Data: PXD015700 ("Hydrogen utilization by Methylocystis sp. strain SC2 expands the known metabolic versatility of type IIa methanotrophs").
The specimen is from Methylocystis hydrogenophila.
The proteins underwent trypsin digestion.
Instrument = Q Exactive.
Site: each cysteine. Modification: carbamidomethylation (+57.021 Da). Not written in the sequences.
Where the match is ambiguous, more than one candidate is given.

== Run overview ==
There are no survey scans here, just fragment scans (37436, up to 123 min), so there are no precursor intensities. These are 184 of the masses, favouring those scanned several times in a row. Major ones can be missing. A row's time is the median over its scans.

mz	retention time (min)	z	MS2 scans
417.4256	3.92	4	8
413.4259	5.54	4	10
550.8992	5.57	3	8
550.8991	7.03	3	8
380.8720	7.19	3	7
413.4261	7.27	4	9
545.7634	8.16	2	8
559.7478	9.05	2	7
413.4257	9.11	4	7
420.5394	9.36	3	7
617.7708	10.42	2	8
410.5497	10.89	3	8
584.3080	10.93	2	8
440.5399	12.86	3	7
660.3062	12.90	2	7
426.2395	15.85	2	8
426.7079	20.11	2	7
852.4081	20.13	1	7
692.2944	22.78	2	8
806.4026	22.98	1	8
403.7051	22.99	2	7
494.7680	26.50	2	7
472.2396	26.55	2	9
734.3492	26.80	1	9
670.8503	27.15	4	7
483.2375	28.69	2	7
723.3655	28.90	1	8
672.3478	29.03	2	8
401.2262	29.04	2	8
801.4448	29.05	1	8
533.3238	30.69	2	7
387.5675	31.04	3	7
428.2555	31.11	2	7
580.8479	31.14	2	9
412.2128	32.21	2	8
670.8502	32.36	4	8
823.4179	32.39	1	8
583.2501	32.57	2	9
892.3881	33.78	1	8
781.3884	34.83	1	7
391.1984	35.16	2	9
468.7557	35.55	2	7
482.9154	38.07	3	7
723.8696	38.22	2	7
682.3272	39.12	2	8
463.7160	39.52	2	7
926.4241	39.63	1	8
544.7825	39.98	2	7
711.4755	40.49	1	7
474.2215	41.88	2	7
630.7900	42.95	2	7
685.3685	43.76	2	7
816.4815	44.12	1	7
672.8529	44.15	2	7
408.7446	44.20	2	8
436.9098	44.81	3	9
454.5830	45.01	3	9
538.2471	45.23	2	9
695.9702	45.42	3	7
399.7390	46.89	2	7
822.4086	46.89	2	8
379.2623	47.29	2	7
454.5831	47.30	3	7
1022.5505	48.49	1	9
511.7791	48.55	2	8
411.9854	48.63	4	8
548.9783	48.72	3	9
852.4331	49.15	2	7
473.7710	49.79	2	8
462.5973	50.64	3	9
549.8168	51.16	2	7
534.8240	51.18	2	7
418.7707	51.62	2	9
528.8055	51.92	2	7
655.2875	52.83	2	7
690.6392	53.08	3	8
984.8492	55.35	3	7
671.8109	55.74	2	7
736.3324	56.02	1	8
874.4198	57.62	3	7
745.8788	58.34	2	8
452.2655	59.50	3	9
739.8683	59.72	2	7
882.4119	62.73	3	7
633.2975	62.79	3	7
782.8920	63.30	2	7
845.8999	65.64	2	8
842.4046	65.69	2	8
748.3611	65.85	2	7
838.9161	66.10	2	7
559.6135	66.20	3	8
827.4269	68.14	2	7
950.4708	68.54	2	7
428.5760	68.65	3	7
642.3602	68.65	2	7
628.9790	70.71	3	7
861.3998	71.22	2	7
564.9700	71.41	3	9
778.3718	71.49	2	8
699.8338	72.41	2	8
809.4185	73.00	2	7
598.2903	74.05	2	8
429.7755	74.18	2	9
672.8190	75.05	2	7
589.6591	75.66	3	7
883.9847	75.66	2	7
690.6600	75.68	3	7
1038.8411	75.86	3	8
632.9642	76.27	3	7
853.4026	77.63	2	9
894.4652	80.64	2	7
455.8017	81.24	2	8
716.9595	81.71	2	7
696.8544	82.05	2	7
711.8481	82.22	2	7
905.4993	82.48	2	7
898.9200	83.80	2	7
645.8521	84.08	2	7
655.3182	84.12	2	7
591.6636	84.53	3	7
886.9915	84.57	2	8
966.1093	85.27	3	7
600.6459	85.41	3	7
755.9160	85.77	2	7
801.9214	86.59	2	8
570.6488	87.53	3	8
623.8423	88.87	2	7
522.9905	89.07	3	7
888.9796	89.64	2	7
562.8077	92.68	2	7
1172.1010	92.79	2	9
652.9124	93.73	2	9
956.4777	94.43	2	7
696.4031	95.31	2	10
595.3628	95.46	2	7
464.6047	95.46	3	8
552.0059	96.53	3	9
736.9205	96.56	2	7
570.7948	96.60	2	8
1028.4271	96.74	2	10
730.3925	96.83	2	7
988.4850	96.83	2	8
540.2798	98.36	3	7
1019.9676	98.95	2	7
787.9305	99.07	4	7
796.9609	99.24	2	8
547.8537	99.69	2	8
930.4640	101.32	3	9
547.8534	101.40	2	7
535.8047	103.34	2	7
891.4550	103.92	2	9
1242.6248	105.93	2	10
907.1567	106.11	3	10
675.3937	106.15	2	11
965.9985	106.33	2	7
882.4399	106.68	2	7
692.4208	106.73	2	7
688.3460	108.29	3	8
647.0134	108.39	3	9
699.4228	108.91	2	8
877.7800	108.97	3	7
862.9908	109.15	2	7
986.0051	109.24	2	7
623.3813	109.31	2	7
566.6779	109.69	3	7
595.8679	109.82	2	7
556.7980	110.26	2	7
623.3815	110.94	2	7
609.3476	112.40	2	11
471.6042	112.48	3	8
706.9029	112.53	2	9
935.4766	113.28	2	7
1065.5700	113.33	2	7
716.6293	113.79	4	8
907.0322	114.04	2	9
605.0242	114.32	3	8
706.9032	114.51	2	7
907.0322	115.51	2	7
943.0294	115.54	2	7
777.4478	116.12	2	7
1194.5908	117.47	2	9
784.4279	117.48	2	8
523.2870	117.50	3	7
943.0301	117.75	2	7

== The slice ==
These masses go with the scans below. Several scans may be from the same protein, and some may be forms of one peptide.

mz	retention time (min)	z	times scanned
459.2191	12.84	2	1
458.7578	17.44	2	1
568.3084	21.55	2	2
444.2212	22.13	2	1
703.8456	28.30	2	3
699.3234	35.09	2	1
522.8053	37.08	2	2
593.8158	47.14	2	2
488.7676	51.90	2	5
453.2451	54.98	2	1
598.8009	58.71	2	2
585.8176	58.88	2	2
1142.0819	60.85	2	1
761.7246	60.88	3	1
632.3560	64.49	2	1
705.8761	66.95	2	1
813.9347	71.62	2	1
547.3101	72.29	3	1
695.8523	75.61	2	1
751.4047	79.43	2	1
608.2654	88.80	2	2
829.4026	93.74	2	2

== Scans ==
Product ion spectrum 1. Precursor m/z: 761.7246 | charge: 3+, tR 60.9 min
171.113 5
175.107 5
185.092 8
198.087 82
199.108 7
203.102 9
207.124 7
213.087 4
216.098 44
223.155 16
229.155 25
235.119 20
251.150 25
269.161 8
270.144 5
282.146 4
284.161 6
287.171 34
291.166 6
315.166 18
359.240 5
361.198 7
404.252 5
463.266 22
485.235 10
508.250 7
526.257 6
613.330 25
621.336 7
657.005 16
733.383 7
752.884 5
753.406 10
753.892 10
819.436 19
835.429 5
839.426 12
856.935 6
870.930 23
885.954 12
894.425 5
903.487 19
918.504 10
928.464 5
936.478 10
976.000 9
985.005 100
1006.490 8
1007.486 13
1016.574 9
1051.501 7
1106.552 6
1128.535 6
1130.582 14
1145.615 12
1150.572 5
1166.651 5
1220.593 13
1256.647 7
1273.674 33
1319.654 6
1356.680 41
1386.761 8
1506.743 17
Explained peaks: 171.11: internal-AV; 175.11: internal-TT-CO; 185.09: internal-PD-CO; 198.09: b3-H2O; 199.11: internal-PT; 203.10: internal-TT; 207.12: internal-PH-CO; 213.09: internal-PD; 216.10: b3; 229.16: y2; 235.12: internal-PH; 287.17: a4; 315.17: b4; 463.27: y4; 485.24: internal-PTTGQ; 613.33: internal-PTTGQK; 819.44: y8; 835.43: y16^2+; 885.95: y17^2+; 918.50: y9; 936.48: y18^2+; 976.00: y19-H2O^2+; 985.01: y19^2+; 1130.58: y11; 1356.68: y13
Potential peptides:
- GSAVPTTGQKPEPDVGGLEPHPI: 0.99
From: ATP-dependent zinc metalloprotease FtsH (ftsH, A0A3G8M756, Methylocystis rosea)

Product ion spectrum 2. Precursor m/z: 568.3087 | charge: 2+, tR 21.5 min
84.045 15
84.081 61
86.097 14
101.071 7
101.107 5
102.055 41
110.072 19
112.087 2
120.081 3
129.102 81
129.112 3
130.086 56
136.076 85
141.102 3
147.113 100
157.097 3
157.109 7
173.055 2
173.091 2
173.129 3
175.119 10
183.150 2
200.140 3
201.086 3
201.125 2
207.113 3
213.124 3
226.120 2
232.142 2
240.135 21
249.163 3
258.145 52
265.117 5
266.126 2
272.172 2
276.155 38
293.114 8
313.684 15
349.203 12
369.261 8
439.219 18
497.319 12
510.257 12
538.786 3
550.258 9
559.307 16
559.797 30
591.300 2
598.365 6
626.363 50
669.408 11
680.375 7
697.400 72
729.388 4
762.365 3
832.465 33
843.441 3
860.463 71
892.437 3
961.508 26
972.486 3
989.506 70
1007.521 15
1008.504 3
Explained peaks: 84.05: immonium E-H2O; 84.08: immonium K-NH3; 86.10: immonium L/I; 101.07: immonium Q; 101.11: immonium K; 102.06: immonium E; 112.09: immonium R-NH3; 129.10: y1-H2O; 129.11: a1; 130.09: y1-NH3; 136.08: immonium Y; 147.11: y1; 173.09: internal-EA-CO; 201.09: internal-EA; 249.16: b4^2+; 258.15: y2-H2O; 265.12: internal-YE-CO; 276.16: y2; 293.11: internal-YE; 313.68: b5^2+; 349.20: b6^2+; 369.26: b3; 439.22: y3; 497.32: b4; 510.26: y4; 559.31: parent-H2O^2+; 559.80: parent-NH3^2+; 598.37: a5; 626.36: b5; 669.41: a6; 680.38: b6-NH3; 697.40: b6; 832.47: a7; 843.44: b7-NH3; 860.46: b7; 961.51: y8-H2O; 972.49: b8-NH3; 989.51: b8
Potential peptides:
- RLVQEAYEK: 0.99
From: ATP-dependent zinc metalloprotease FtsH (ftsH, A0A3G8M756, Methylocystis rosea)

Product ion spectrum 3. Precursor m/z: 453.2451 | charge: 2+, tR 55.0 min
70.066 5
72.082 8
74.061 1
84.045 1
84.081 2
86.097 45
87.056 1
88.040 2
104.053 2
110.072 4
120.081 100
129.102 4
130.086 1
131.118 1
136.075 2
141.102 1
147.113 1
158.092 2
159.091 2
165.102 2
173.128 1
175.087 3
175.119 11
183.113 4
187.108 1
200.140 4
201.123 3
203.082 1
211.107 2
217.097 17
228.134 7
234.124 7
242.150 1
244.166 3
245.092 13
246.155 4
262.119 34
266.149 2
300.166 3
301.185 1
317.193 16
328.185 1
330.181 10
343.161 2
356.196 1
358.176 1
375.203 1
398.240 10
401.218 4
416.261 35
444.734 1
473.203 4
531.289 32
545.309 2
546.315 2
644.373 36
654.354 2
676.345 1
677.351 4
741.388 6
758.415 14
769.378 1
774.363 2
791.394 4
Explained peaks: 72.08: immonium V; 86.10: immonium L/I; 87.06: immonium N; 88.04: immonium D; 120.08: immonium F; 158.09: y1-NH3; 175.12: y1; 200.14: internal-NL-CO; 228.13: internal-NL; 234.12: a2; 242.15: internal-VAA; 245.09: b2-NH3; 246.16: y2; 262.12: b2; 266.15: y5^2+; 300.17: y3-NH3; 317.19: y3; 328.19: internal-LDV; 343.16: internal-NLD; 358.18: b3-NH3; 375.20: b3; 416.26: y4; 444.73: parent-NH3^2+; 473.20: b4-NH3; 531.29: y5; 644.37: y6; 741.39: y7-NH3; 758.42: y7
Potential peptides:
- FNLDVAAR: 0.99
From: MxaK protein (F7D13_08075, A0ABX6EHT7, Methylocystis rosea)

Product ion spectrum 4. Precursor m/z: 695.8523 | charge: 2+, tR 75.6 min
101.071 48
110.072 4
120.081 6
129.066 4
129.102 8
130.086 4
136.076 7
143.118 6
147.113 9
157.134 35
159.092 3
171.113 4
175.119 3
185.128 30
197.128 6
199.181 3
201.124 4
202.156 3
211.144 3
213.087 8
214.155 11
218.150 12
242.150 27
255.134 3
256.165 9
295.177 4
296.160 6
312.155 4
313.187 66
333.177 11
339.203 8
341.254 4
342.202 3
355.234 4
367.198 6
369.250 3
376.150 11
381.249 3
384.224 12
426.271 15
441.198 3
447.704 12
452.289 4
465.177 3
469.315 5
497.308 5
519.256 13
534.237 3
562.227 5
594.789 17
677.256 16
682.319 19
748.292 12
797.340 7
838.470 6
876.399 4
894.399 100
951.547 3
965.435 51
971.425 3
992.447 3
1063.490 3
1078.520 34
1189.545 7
Explained peaks: 101.07: immonium Q; 129.10: y1-H2O; 130.09: y1-NH3; 136.08: immonium Y; 147.11: y1; 157.13: a2; 159.09: immonium W; 185.13: b2; 201.12: y2-NH3; 213.09: internal-PD; 214.16: internal-LQ-CO; 218.15: y2; 242.15: internal-LQ; 295.18: b3-H2O; 296.16: b3-NH3; 313.19: b3; 333.18: y3; 355.23: internal-LQL; 376.15: internal-PDY; 426.27: b4; 447.70: y7^2+; 465.18: internal-DYW; 469.32: a5; 497.31: b5; 519.26: y4; 562.23: internal-PDYW; 594.79: y10-H2O^2+; 677.26: internal-PDYWD; 682.32: y5; 748.29: internal-PDYWDA; 797.34: y6; 894.40: y7; 965.44: y8; 1078.52: y9; 1189.55: y10-NH3
Potential peptides:
- ALQLAPDYWDAK: 0.99
From: MxaK protein (F7D13_08075, A0ABX6EHT7, Methylocystis rosea)

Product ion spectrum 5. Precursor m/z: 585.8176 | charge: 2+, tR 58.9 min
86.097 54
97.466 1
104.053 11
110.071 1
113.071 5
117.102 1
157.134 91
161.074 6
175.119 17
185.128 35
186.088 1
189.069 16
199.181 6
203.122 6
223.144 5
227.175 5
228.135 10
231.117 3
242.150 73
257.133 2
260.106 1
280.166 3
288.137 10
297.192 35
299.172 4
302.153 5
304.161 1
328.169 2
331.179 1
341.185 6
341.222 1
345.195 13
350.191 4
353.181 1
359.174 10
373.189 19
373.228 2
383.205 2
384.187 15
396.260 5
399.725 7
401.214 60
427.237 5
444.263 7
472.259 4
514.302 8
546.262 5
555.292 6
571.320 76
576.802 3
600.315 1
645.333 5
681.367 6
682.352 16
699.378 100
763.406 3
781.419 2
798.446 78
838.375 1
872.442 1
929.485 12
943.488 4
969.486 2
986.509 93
Explained peaks: 86.10: immonium L/I; 104.05: immonium M; 157.13: a2; 161.07: internal-GM-CO; 175.12: y1; 185.13: b2; 186.09: internal-QG; 189.07: internal-GM; 203.12: internal-MV-CO; 228.14: internal-VQ; 231.12: internal-MV; 242.15: b3; 288.14: internal-GMV; 299.17: internal-QGL; 302.15: internal-LGM; 304.16: y2; 341.19: y6-H2O^2+; 345.20: a4; 350.19: y6^2+; 359.17: internal-MVQ; 373.19: b4; 383.21: y3-H2O; 384.19: y3-NH3; 399.73: y7^2+; 401.21: y3; 444.26: a5; 472.26: b5; 514.30: y4; 571.32: y5; 600.32: b6; 681.37: y6-H2O; 682.35: y6-NH3; 699.38: y6; 781.42: y7-NH3; 798.45: y7; 929.49: y8; 969.49: y9-NH3; 986.51: y9
Potential peptides:
- ALGMVQGLPER: 0.99
From: ATP-dependent zinc metalloprotease FtsH (ftsH, A0A3G8M756, Methylocystis rosea)

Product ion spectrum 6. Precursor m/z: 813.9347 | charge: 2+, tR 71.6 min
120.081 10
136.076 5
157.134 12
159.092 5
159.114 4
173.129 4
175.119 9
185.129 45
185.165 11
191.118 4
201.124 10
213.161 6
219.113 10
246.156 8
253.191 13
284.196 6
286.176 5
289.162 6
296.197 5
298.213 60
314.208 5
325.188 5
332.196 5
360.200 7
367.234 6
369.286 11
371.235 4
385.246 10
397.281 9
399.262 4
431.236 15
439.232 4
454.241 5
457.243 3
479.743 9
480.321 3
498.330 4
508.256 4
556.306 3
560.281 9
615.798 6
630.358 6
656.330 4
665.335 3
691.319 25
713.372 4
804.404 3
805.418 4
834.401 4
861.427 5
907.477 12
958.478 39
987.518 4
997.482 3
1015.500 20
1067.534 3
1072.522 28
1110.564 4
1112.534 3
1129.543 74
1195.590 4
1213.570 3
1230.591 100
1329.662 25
Explained peaks: 157.13: a2; 173.13: internal-VT-CO; 175.12: y1; 185.13: b2; 185.17: internal-IV-CO; 201.12: internal-VT; 213.16: internal-IV; 284.20: internal-AIV; 289.16: y2; 296.20: internal-IVT-H2O; 298.21: b3; 314.21: internal-IVT; 325.19: internal-GPGI; 360.20: y3; 369.29: a4; 385.25: internal-AIVT; 397.28: b4; 431.24: y4; 479.74: y9^2+; 480.32: b5-H2O; 498.33: b5; 508.26: y10^2+; 560.28: y5; 615.80: y13^2+; 656.33: y14-H2O^2+; 665.34: y14^2+; 691.32: y6; 804.40: y7; 805.42: parent-NH3^2+; 861.43: y8; 958.48: y9; 997.48: y10-H2O; 1015.50: y10; 1072.52: y11; 1129.54: y12; 1213.57: y13-NH3; 1230.59: y13; 1329.66: y14
Potential peptides:
- LAIVTGGGPGIMEAANR: 0.99
From: AMP nucleosidase (EHO51_15200, A0A3G8M7M0, Methylocystis rosea)

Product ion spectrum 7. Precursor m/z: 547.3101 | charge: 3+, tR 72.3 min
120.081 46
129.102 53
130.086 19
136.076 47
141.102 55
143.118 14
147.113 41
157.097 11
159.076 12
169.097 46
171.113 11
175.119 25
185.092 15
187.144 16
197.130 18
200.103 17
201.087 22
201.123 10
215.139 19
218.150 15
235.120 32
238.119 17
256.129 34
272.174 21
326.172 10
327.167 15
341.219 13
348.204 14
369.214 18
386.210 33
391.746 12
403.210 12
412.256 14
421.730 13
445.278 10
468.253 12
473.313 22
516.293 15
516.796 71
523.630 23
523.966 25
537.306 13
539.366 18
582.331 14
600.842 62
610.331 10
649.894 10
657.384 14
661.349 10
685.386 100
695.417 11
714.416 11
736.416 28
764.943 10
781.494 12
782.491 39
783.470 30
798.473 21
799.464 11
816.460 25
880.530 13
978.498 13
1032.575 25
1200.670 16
Explained peaks: 129.10: y1-H2O; 130.09: y1-NH3; 141.10: a2; 147.11: y1; 157.10: internal-PS-CO; 159.08: internal-SA; 169.10: b2; 185.09: internal-PS; 201.12: y2-NH3; 218.15: y2; 235.12: internal-PH; 238.12: b3-H2O; 256.13: b3; 326.17: internal-IPD; 327.17: b4; 348.20: internal-PHI; 369.21: internal-PSAL; 403.21: internal-PAPH; 421.73: b9^2+; 473.31: y5; 516.29: internal-PAPHI; 516.80: y10^2+; 523.63: y16^3+; 523.97: y16^3+ isotope; 537.31: b6; 600.84: y12^2+; 657.38: y13^2+; 685.39: y7; 736.42: y15^2+; 798.47: y8; 1032.58: y10; 1200.67: y12
Potential peptides:
- APSALPAPHIPDLAAAK: 0.99
From: AMP nucleosidase (EHO51_15200, A0A3G8M7M0, Methylocystis rosea)

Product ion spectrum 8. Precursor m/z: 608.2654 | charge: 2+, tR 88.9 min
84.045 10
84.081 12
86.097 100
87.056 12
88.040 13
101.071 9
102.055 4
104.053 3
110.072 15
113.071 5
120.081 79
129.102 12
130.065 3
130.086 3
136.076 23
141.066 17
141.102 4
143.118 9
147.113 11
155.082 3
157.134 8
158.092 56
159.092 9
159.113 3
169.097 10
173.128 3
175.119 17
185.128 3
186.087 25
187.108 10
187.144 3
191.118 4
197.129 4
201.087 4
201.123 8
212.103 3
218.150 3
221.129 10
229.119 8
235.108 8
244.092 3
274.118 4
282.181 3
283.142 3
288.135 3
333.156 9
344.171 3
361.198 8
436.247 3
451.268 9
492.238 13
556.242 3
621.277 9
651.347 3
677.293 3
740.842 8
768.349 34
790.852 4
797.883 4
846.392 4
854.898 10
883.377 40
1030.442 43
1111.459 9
Explained peaks: 84.05: immonium E-H2O; 87.06: a1; 88.04: immonium D; 102.06: immonium E; 104.05: immonium M; 120.08: immonium F; 158.09: a2; 159.09: immonium W; 175.12: y1; 186.09: b2; 333.16: b3; 344.17: y2-NH3; 361.20: y2; 492.24: y3; 621.28: y4; 768.35: y5; 883.38: y6; 1030.44: y7
Potential peptides:
- NAFDFEMWR: 0.99
From: Enoyl-CoA hydratase (F7D13_03910, A0ABX6EH05, Methylocystis rosea)

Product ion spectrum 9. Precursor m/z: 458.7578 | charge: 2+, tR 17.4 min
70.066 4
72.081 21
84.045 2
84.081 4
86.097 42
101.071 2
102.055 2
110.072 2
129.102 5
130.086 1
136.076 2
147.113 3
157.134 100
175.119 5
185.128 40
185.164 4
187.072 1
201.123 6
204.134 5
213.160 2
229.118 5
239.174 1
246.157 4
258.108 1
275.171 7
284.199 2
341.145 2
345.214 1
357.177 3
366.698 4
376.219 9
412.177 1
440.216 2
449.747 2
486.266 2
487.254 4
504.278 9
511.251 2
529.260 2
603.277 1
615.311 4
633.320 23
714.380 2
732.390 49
Explained peaks: 72.08: immonium V; 84.05: immonium E-H2O; 86.10: immonium L/I; 102.06: immonium E; 157.13: a2; 175.12: y1; 185.13: b2; 185.16: internal-LV-CO; 201.12: internal-VE-CO; 213.16: internal-LV; 229.12: internal-VE; 284.20: b3; 366.70: y6^2+; 486.27: y4-H2O; 487.25: y4-NH3; 504.28: y4; 615.31: y5-H2O; 633.32: y5; 714.38: y6-H2O; 732.39: y6
Potential peptides:
- ALVETLDR: 0.95
From: MxaK protein (F7D13_08075, A0ABX6EHT7, Methylocystis rosea)

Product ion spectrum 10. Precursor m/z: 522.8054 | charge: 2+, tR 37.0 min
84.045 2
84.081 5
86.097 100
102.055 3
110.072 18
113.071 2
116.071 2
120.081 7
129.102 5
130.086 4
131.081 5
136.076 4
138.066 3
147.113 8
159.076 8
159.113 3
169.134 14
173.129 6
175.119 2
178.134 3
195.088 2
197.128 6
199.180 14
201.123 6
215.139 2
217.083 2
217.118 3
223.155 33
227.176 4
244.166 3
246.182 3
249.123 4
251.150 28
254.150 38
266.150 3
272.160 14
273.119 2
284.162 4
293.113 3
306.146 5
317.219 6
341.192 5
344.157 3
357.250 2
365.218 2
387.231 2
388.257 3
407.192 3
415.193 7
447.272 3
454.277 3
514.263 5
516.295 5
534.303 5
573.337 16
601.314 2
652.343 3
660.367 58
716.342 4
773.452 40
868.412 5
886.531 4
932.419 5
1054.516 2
Explained peaks: 84.05: immonium Q-NH3; 84.08: immonium K-NH3; 86.10: immonium L/I; 129.10: y1-H2O; 130.09: y1-NH3; 131.08: a2; 147.11: y1; 159.08: b2; 173.13: internal-SI-CO; 199.18: internal-II-CO; 201.12: internal-SI; 227.18: internal-II; 244.17: a3; 246.18: y2; 254.15: b3-H2O; 272.16: b3; 273.12: internal-SGQ; 317.22: y3; 344.16: internal-SGQA; 387.23: y8^2+; 388.26: y4; 573.34: y6; 660.37: y7; 773.45: y8; 886.53: y9
Potential peptides:
- ASIISGQAAVK: 0.99
From: TolC family outer membrane protein (F7D13_00015, A0ABX6ECQ0, Methylocystis rosea)

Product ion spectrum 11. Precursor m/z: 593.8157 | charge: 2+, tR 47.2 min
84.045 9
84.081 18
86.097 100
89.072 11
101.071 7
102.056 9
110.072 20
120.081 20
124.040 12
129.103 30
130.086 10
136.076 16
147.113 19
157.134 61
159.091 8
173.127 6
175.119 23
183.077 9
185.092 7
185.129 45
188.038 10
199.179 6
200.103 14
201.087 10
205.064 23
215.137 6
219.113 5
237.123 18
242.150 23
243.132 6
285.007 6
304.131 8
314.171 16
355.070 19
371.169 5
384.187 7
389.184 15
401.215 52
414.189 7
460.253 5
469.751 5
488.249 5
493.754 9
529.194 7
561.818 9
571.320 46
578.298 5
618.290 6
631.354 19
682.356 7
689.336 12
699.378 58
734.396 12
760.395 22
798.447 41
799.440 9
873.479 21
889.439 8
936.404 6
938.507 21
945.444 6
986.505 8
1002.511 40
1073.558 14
Compared with scan 5, this peptide measures about 16.00 Da heavier. Shared peaks include scan 5's b2, b3, y1, y3, y5, y6 and y7. Moved by the same mass: scan 5's b4 to 389.18, b5 to 488.25, y9 to 1002.51.
Explained peaks: 84.05: immonium E-H2O; 86.10: immonium L/I; 101.07: immonium Q; 102.06: immonium E; 157.13: a2; 175.12: y1; 185.13: b2; 205.06: internal-GM[+15.9949]; 242.15: b3; 304.13: internal-GM[+15.9949]V; 384.19: y3-NH3; 389.18: b4; 401.22: y3; 488.25: b5; 561.82: parent-CH4SO^2+; 571.32: y5; 682.36: y6-NH3; 699.38: y6; 798.45: y7; 938.51: y9-CH4SO; 1002.51: y9
Potential peptides:
- ALGM[+15.9949]VQGLPER: 0.99
From: ATP-dependent zinc metalloprotease FtsH (ftsH, A0A3G8M756, Methylocystis rosea)

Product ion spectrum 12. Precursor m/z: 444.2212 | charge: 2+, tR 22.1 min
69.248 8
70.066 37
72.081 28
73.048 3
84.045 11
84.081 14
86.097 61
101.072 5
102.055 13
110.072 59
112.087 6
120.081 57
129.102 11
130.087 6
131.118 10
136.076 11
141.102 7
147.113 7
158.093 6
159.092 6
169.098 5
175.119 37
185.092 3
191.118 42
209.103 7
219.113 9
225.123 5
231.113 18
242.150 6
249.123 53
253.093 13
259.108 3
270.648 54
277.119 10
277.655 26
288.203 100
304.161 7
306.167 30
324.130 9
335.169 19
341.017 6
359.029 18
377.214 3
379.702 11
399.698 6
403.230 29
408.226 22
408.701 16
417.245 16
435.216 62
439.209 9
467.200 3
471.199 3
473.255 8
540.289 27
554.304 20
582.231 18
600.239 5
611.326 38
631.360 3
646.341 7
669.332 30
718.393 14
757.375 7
Explained peaks: 84.05: immonium E-H2O; 86.10: immonium L/I; 102.06: immonium E; 110.07: immonium H; 112.09: immonium R-NH3; 120.08: immonium F; 158.09: y1-NH3; 175.12: y1; 191.12: a2; 219.11: b2; 277.66: y4^2+; 304.16: y2; 335.17: y5^2+; 399.70: y6-H2O^2+; 408.70: y6^2+; 417.25: y3; 435.22: parent-H2O^2+; 471.20: b4; 554.30: y4; 669.33: y5
Potential peptides:
- AFDHIER: 0.95
From: MxaK protein (F7D13_08075, A0ABX6EHT7, Methylocystis rosea)
Further peaks fit a co-eluting peptide: EFAHDIR, 2+, precursor 444.22. Ions: 277.12: b2; 288.20: y2; 403.23: y3; 540.29: y4; 600.24: b5; 611.33: y5

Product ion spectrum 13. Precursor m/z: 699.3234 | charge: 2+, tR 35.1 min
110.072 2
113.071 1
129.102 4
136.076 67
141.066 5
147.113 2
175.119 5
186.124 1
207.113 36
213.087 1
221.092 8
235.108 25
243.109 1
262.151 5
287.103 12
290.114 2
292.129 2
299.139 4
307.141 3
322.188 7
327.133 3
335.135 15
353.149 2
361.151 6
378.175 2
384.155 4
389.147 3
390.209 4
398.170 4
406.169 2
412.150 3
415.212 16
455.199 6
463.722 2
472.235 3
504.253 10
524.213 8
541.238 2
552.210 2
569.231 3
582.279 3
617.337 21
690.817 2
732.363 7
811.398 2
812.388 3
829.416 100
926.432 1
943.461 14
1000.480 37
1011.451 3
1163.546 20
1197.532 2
Explained peaks: 136.08: immonium Y; 175.12: y1; 207.11: a2; 213.09: internal-PD; 221.09: internal-YG; 235.11: b2; 243.11: internal-NQ; 262.15: y2; 299.14: internal-YY-CO; 327.13: internal-YY; 335.14: internal-YGN; 384.16: internal-YYG; 390.21: y3; 398.17: b3; 415.21: y7^2+; 463.72: y8-NH3^2+; 472.24: y8^2+; 504.25: y4; 541.24: a5; 552.21: b5-NH3; 569.23: b5; 582.28: y10^2+; 617.34: y5; 690.82: parent-NH3^2+; 732.36: y6; 812.39: y7-NH3; 829.42: y7; 926.43: y8-NH3; 943.46: y8; 1000.48: y9; 1163.55: y10
Potential peptides:
- AYYGNPDLNQSR: 0.99
From: TolC family outer membrane protein (F7D13_00015, A0ABX6ECQ0, Methylocystis rosea)

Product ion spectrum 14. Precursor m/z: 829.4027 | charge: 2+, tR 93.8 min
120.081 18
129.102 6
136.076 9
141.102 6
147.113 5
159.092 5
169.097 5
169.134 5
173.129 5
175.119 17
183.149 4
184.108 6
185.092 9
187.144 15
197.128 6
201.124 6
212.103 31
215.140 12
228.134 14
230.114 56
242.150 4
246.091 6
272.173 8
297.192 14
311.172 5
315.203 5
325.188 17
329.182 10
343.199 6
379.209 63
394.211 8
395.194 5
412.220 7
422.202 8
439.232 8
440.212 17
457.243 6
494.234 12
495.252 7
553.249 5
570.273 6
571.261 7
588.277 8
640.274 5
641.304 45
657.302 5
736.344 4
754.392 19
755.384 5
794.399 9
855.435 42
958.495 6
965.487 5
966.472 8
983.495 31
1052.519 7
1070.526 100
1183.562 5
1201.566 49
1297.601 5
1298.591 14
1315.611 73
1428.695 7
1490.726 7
Explained peaks: 120.08: immonium F; 175.12: y1; 187.14: internal-TL-CO; 197.13: internal-TL-H2O; 212.10: b3-H2O; 215.14: internal-TL; 228.13: internal-LN; 230.11: b3; 246.09: internal-NM; 311.17: internal-TLN-H2O; 315.20: a4; 325.19: b4-H2O; 329.18: internal-TLN; 343.20: b4; 379.21: y3; 439.23: b5-H2O; 440.21: b5-NH3; 457.24: b5; 494.23: y4; 570.27: b6-H2O; 571.26: b6-NH3; 588.28: b6; 641.30: y5; 657.30: b7-H2O; 754.39: y6; 855.44: y7; 965.49: y8-H2O; 966.47: y8-NH3; 983.50: y8; 1052.52: y9-H2O; 1070.53: y9; 1183.56: y10-H2O; 1201.57: y10; 1297.60: y11-H2O; 1298.59: y11-NH3; 1315.61: y11; 1428.70: y12
Potential peptides:
- GATLNMSQTLFDGFR: 0.99
From: TolC family outer membrane protein (F7D13_00015, A0ABX6ECQ0, Methylocystis rosea)

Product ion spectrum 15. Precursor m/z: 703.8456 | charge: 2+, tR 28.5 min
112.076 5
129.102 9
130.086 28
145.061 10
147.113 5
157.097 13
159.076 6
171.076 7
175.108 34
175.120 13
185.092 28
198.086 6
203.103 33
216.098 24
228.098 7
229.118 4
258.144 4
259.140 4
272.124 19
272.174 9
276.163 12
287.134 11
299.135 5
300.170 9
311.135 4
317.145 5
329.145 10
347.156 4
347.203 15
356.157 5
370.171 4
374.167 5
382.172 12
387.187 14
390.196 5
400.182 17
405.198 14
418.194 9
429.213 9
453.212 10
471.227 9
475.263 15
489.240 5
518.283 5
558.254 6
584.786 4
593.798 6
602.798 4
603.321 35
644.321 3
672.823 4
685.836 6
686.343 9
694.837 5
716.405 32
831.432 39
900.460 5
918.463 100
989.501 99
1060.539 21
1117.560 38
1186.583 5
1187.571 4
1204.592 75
Explained peaks: 145.06: internal-SG; 159.08: internal-AS; 175.11: a2; 175.12: y1; 185.09: b2-H2O; 198.09: internal-SGA-H2O; 203.10: b2; 216.10: internal-SGA; 229.12: internal-DI; 259.14: y2-NH3; 272.12: b3-H2O; 276.16: y2; 287.13: internal-SGAA; 317.15: internal-TSGA; 329.15: b4-H2O; 347.16: b4; 347.20: y3; 387.19: internal-ASDI; 390.20: a5; 400.18: b5-H2O; 418.19: b5; 429.21: internal-QQAT; 475.26: y4; 558.25: b7-H2O; 593.80: y12-H2O^2+; 602.80: y12^2+; 603.32: y5; 644.32: y13-H2O^2+; 694.84: parent-H2O^2+; 716.41: y6; 831.43: y7; 900.46: y8-H2O; 918.46: y8; 989.50: y9; 1060.54: y10; 1117.56: y11; 1186.58: y12-H2O; 1187.57: y12-NH3; 1204.59: y12
Potential peptides:
- TTSGAASDIQQATR: 0.99
From: ATP-dependent zinc metalloprotease FtsH (ftsH, A0A3G8M756, Methylocystis rosea)

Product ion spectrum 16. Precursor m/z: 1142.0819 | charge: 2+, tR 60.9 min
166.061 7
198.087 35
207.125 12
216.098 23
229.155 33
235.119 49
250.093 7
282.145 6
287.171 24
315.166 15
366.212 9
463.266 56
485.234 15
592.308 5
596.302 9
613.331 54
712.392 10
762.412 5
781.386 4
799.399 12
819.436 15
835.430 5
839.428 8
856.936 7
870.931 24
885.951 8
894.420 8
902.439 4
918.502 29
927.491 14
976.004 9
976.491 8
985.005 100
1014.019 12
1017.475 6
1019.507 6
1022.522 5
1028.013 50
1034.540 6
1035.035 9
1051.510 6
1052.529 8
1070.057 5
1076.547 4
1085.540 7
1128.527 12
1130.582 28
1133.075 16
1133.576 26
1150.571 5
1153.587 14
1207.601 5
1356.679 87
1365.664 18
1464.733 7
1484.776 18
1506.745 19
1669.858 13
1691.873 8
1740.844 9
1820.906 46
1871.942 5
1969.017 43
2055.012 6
Same neutral mass as scan 1, at another charge and at about the same time. Shared peaks include scan 1's y4, y8, y9, y11, y13, y16^2+, y17^2+ and y19^2+.
Explained peaks: 198.09: b3-H2O; 207.13: internal-PH-CO; 216.10: b3; 229.16: y2; 235.12: internal-PH; 287.17: a4; 315.17: b4; 366.21: y3; 463.27: y4; 485.23: internal-PTTGQ; 592.31: y5; 596.30: b7-H2O; 613.33: internal-PTTGQK; 762.41: y7; 781.39: b9-H2O; 799.40: b9; 819.44: y8; 835.43: y16^2+; 885.95: y17^2+; 902.44: b19-NH3^2+; 918.50: y9; 927.49: b10; 976.00: y19-H2O^2+; 976.49: y19-NH3^2+; 985.01: y19^2+; 1019.51: b21-NH3^2+; 1028.01: b21^2+; 1034.54: y20^2+; 1035.04: y20^2+ isotope; 1070.06: y21^2+; 1076.55: b22^2+; 1130.58: y11; 1133.08: parent-H2O^2+; 1133.58: parent-NH3^2+; 1153.59: b12; 1356.68: y13; 1365.66: b14; 1464.73: b15; 1484.78: y14; 1669.86: y16; 1691.87: b18; 1820.91: b19; 1871.94: y18; 1969.02: y19; 2055.01: b21
Potential peptides:
- GSAVPTTGQKPEPDVGGLEPHPI: 0.99
From: ATP-dependent zinc metalloprotease FtsH (ftsH, A0A3G8M756, Methylocystis rosea)

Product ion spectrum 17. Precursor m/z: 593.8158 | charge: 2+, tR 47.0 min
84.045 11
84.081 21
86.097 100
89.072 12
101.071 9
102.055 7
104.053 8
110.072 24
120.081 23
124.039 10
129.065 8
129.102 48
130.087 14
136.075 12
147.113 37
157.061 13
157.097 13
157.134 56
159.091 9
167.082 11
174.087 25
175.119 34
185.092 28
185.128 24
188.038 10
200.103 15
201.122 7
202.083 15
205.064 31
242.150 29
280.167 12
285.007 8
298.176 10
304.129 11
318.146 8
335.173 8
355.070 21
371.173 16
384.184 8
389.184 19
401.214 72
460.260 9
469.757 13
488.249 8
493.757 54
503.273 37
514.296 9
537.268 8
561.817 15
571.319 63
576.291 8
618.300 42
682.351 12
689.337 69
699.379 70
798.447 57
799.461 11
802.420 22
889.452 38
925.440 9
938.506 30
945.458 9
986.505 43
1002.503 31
Same precursor as scan 11 and at about the same time. The peaks in common include that scan's b4, b5, y1, y3, y5, y6, y7 and y9.
Explained peaks: 84.05: immonium E-H2O; 86.10: immonium L/I; 101.07: immonium Q; 102.06: immonium E; 104.05: immonium M; 157.13: a2; 175.12: y1; 185.13: b2; 205.06: internal-GM[+15.9949]; 242.15: b3; 318.15: internal-LGM[+15.9949]; 371.17: b4-H2O; 384.18: y3-NH3; 389.18: b4; 401.21: y3; 460.26: a5; 488.25: b5; 514.30: y4; 561.82: parent-CH4SO^2+; 571.32: y5; 682.35: y6-NH3; 699.38: y6; 798.45: y7; 938.51: y9-CH4SO; 1002.50: y9
Potential peptides:
- ALGM[+15.9949]VQGLPER: 0.99
From: ATP-dependent zinc metalloprotease FtsH (ftsH, A0A3G8M756, Methylocystis rosea)

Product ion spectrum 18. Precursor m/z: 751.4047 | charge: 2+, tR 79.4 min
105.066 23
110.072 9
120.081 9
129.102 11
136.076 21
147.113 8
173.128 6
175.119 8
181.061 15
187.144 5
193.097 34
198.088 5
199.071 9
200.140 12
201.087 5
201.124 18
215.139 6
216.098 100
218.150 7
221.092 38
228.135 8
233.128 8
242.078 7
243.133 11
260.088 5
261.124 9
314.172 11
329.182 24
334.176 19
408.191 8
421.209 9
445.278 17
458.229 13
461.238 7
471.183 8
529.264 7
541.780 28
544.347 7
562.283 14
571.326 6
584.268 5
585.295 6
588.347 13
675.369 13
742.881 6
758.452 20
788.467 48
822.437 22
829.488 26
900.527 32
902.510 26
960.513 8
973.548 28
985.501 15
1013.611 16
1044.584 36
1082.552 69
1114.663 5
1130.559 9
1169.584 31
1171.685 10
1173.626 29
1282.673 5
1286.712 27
Explained peaks: 120.08: immonium F; 129.10: y1-H2O; 147.11: y1; 198.09: b2-H2O; 199.07: b2-NH3; 200.14: y2-H2O; 201.12: y2-NH3; 216.10: b2; 218.15: y2; 314.17: internal-LEA; 329.18: b3; 445.28: y4; 458.23: b4; 529.26: b5; 544.35: y5; 571.33: internal-PFVNL; 788.47: y7; 902.51: y8; 973.55: y9; 1044.58: y10; 1173.63: y11; 1286.71: y12
Potential peptides:
- SQLEAANPFVNLAK: 0.99
From: MxaK protein (F7D13_08075, A0ABX6EHT7, Methylocystis rosea)
Further peaks fit a co-eluting peptide: GYLSPYFITNAEK, 2+, precursor 751.88. Ions: 221.09: b2; 334.18: b3; 421.21: b4; 461.24: y4; 562.28: y5; 675.37: y6; 822.44: y7; 985.50: y8; 1082.55: y9; 1169.58: y10; 1282.67: y11

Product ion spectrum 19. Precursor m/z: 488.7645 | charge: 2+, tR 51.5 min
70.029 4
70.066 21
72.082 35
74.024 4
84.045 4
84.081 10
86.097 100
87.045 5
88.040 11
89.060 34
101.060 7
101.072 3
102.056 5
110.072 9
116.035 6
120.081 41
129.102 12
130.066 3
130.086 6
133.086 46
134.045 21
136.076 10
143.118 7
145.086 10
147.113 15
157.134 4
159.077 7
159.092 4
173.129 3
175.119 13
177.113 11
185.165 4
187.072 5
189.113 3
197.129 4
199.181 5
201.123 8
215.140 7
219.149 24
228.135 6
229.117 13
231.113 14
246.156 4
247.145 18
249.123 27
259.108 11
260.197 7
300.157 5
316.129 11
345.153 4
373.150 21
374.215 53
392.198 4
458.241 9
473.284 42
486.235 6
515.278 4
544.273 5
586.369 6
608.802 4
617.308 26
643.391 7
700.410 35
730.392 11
Explained peaks: 72.08: immonium V; 84.05: immonium E-H2O; 86.10: immonium L/I; 102.06: a1; 120.08: immonium F; 175.12: y1; 228.14: internal-GGL; 246.16: y2; 249.12: a2; 259.11: b2-H2O; 316.13: b3-H2O; 373.15: b4-H2O; 374.22: y4; 473.28: y5; 486.24: b5-H2O; 586.37: y6; 643.39: y7; 700.41: y8
Potential peptides:
- EFGGLVGAAR: 0.99
From: AMP nucleosidase (EHO51_15200, A0A3G8M7M0, Methylocystis rosea)

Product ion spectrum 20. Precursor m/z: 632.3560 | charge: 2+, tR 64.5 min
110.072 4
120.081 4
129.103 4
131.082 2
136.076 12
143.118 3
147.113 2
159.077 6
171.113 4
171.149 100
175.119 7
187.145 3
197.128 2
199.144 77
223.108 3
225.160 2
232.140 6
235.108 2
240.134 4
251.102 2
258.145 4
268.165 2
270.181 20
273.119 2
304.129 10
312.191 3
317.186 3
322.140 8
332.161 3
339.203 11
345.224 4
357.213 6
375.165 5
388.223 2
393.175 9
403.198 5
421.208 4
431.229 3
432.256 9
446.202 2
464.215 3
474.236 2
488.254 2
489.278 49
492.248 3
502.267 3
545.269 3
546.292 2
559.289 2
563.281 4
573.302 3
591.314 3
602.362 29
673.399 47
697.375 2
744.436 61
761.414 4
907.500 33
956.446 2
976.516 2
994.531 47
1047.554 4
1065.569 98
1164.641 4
Explained peaks: 131.08: internal-AS-CO; 136.08: immonium Y; 143.12: internal-VA-CO; 159.08: internal-AS; 171.11: internal-VA; 171.15: a2; 175.12: y1; 199.14: b2; 223.11: internal-SY-CO; 232.14: y2; 235.11: internal-YA; 240.13: internal-VAS-H2O; 251.10: internal-SY; 258.15: internal-VAS; 270.18: b3; 304.13: internal-ASY-H2O; 322.14: internal-ASY; 339.20: b4-H2O; 345.22: y3; 357.21: b4; 393.18: internal-ASYA; 421.21: internal-VASY; 432.26: y4; 489.28: y5; 502.27: b5-H2O; 573.30: b6-H2O; 591.31: b6; 602.36: y6; 673.40: y7; 744.44: y8; 907.50: y9; 976.52: y10-H2O; 994.53: y10; 1047.55: y11-H2O; 1065.57: y11; 1164.64: y12
Potential peptides:
- VVASYAALGSIGR: 0.99
From: TolC family outer membrane protein (F7D13_00015, A0ABX6ECQ0, Methylocystis rosea)

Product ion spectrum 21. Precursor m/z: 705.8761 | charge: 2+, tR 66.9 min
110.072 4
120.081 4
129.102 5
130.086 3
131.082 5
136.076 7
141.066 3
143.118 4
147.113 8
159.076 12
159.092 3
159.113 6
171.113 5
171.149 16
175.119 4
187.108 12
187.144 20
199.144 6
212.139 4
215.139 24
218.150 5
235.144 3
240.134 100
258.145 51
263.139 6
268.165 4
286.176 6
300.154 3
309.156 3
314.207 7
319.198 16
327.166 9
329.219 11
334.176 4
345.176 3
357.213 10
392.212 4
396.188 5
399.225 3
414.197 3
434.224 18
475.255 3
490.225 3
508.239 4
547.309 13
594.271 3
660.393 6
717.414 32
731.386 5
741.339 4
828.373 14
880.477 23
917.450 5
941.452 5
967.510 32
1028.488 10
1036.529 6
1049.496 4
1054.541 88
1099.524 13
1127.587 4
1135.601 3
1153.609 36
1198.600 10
Explained peaks: 129.10: y1-H2O; 130.09: y1-NH3; 131.08: a2; 136.08: immonium Y; 141.07: b2-H2O; 143.12: internal-GL-CO; 147.11: y1; 159.08: b2; 159.11: internal-SV-CO; 171.11: internal-GL; 171.15: internal-VV-CO; 187.11: internal-SV; 199.14: internal-VV; 218.15: y2; 240.13: b3-H2O; 258.15: b3; 268.17: internal-SVV-H2O; 286.18: internal-SVV; 319.20: y3; 329.22: a4; 334.18: internal-YGL; 357.21: b4; 399.23: internal-GLLD; 434.22: y4; 475.26: y9-H2O^2+; 547.31: y5; 660.39: y6; 717.41: y7; 880.48: y8; 967.51: y9; 1036.53: y10-H2O; 1054.54: y10; 1135.60: y11-H2O; 1153.61: y11
Potential peptides:
- ASVVSSYGLLDTAK: 0.99
From: TolC family outer membrane protein (F7D13_00015, A0ABX6ECQ0, Methylocystis rosea)

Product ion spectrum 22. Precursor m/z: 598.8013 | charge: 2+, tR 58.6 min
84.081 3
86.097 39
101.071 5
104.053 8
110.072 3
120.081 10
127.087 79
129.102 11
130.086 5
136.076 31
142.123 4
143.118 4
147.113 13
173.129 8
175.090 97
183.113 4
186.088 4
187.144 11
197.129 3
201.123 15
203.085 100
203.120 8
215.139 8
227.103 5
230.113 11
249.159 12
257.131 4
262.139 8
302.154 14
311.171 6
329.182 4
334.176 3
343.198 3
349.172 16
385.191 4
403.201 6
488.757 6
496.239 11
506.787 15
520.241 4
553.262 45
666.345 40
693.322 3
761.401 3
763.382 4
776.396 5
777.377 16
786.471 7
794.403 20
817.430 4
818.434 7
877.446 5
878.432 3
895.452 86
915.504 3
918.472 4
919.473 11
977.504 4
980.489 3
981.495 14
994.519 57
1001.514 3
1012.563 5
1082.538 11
Explained peaks: 84.08: immonium K-NH3; 86.10: immonium L/I; 101.07: immonium Q; 104.05: immonium M; 120.08: immonium F; 129.10: y1-H2O; 130.09: y1-NH3; 147.11: y1; 173.13: internal-VT-CO; 175.09: a2; 183.11: internal-VT-H2O; 201.12: internal-VT; 203.09: b2; 230.11: internal-TQ; 262.14: y2; 302.15: b3; 311.17: internal-VTQ-H2O; 329.18: internal-VTQ; 343.20: internal-TQL; 349.17: y3; 385.19: b4-H2O; 403.20: b4; 488.76: y9-H2O^2+; 496.24: y4; 553.26: y5; 666.35: y6; 776.40: y7-H2O; 777.38: y7-NH3; 794.40: y7; 877.45: y8-H2O; 878.43: y8-NH3; 895.45: y8; 994.52: y9
Potential peptides:
- AMVTQLGFSDK: 0.99
From: ATP-dependent zinc metalloprotease FtsH (ftsH, A0A3G8M756, Methylocystis rosea)

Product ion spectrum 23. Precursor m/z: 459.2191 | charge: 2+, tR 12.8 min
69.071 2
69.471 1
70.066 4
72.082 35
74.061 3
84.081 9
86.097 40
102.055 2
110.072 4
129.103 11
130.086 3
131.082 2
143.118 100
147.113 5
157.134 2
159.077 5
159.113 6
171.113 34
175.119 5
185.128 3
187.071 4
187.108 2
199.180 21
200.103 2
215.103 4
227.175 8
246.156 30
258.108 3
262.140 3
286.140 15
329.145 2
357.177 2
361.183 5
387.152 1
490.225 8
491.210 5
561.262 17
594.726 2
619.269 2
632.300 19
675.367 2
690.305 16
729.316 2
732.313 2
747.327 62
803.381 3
Explained peaks: 72.08: immonium V; 102.06: immonium E; 143.12: a2; 159.08: internal-DA-CO; 171.11: b2; 175.12: y1; 187.07: internal-DA; 187.11: internal-VD-CO; 215.10: internal-VD; 246.16: y2; 258.11: internal-DAA; 286.14: b3; 357.18: b4; 361.18: y3; 387.15: internal-DAAE; 490.23: y4; 561.26: y5; 632.30: y6; 729.32: y7-H2O; 747.33: y7
Potential peptides:
- AVDAAEDAR: 0.99
From: Enoyl-CoA hydratase (F7D13_03910, A0ABX6EH05, Methylocystis rosea)

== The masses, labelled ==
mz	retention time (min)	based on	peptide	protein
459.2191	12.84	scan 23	AVDAAEDAR	Enoyl-CoA hydratase (A0ABX6EH05)
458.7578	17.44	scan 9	ALVETLDR	MxaK protein (A0ABX6EHT7)
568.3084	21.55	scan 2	RLVQEAYEK	ftsH
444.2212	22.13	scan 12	AFDHIER	MxaK protein (A0ABX6EHT7)
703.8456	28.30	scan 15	TTSGAASDIQQATR	ftsH
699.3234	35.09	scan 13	AYYGNPDLNQSR	TolC family outer membrane protein (A0ABX6ECQ0)
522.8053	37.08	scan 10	ASIISGQAAVK	TolC family outer membrane protein (A0ABX6ECQ0)
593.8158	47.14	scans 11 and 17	ALGM[+15.9949]VQGLPER	ftsH
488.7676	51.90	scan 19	EFGGLVGAAR	AMP nucleosidase (A0A3G8M7M0)
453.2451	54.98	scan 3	FNLDVAAR	MxaK protein (A0ABX6EHT7)
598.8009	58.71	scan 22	AMVTQLGFSDK	ftsH
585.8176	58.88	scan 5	ALGMVQGLPER	ftsH
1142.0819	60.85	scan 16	GSAVPTTGQKPEPDVGGLEPHPI	ftsH
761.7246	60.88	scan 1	GSAVPTTGQKPEPDVGGLEPHPI	ftsH
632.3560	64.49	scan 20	VVASYAALGSIGR	TolC family outer membrane protein (A0ABX6ECQ0)
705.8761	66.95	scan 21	ASVVSSYGLLDTAK	TolC family outer membrane protein (A0ABX6ECQ0)
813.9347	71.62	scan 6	LAIVTGGGPGIMEAANR	AMP nucleosidase (A0A3G8M7M0)
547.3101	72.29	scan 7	APSALPAPHIPDLAAAK	AMP nucleosidase (A0A3G8M7M0)
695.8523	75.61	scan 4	ALQLAPDYWDAK	MxaK protein (A0ABX6EHT7)
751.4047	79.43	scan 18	SQLEAANPFVNLAK	MxaK protein (A0ABX6EHT7)
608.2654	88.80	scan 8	NAFDFEMWR	Enoyl-CoA hydratase (A0ABX6EH05)
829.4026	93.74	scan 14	GATLNMSQTLFDGFR	TolC family outer membrane protein (A0ABX6ECQ0)

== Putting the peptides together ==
- Scans 1, 2, 5, 11, 15, 16, 17 and 22: 5 peptides of ATP-dependent zinc metalloprotease FtsH (ftsH, A0A3G8M756, Methylocystis rosea). These scans cover residues 446-456, 489-502, 506-516, 555-563 and 615-637 of its 637 residues.
- Scans 3, 4, 9, 12 and 18: 5 peptides of MxaK protein (F7D13_08075, A0ABX6EHT7, Methylocystis rosea). These scans cover residues 93-100, 122-142 and 148-167 of its 202 residues.
- Scans 6, 7 and 19: 3 peptides of AMP nucleosidase (EHO51_15200, A0A3G8M7M0, Methylocystis rosea). These scans cover residues 18-34, 141-150 and 158-174 of its 312 residues.
- Scans 8 and 23: 2 peptides of Enoyl-CoA hydratase (F7D13_03910, A0ABX6EH05, Methylocystis rosea). These scans cover residues 30-38 and 46-54 of its 266 residues.
- Scans 10, 13, 14, 20 and 21: 5 peptides of TolC family outer membrane protein (F7D13_00015, A0ABX6ECQ0, Methylocystis rosea). These scans cover residues 48-59, 125-139, 373-397 and 442-454 of its 489 residues.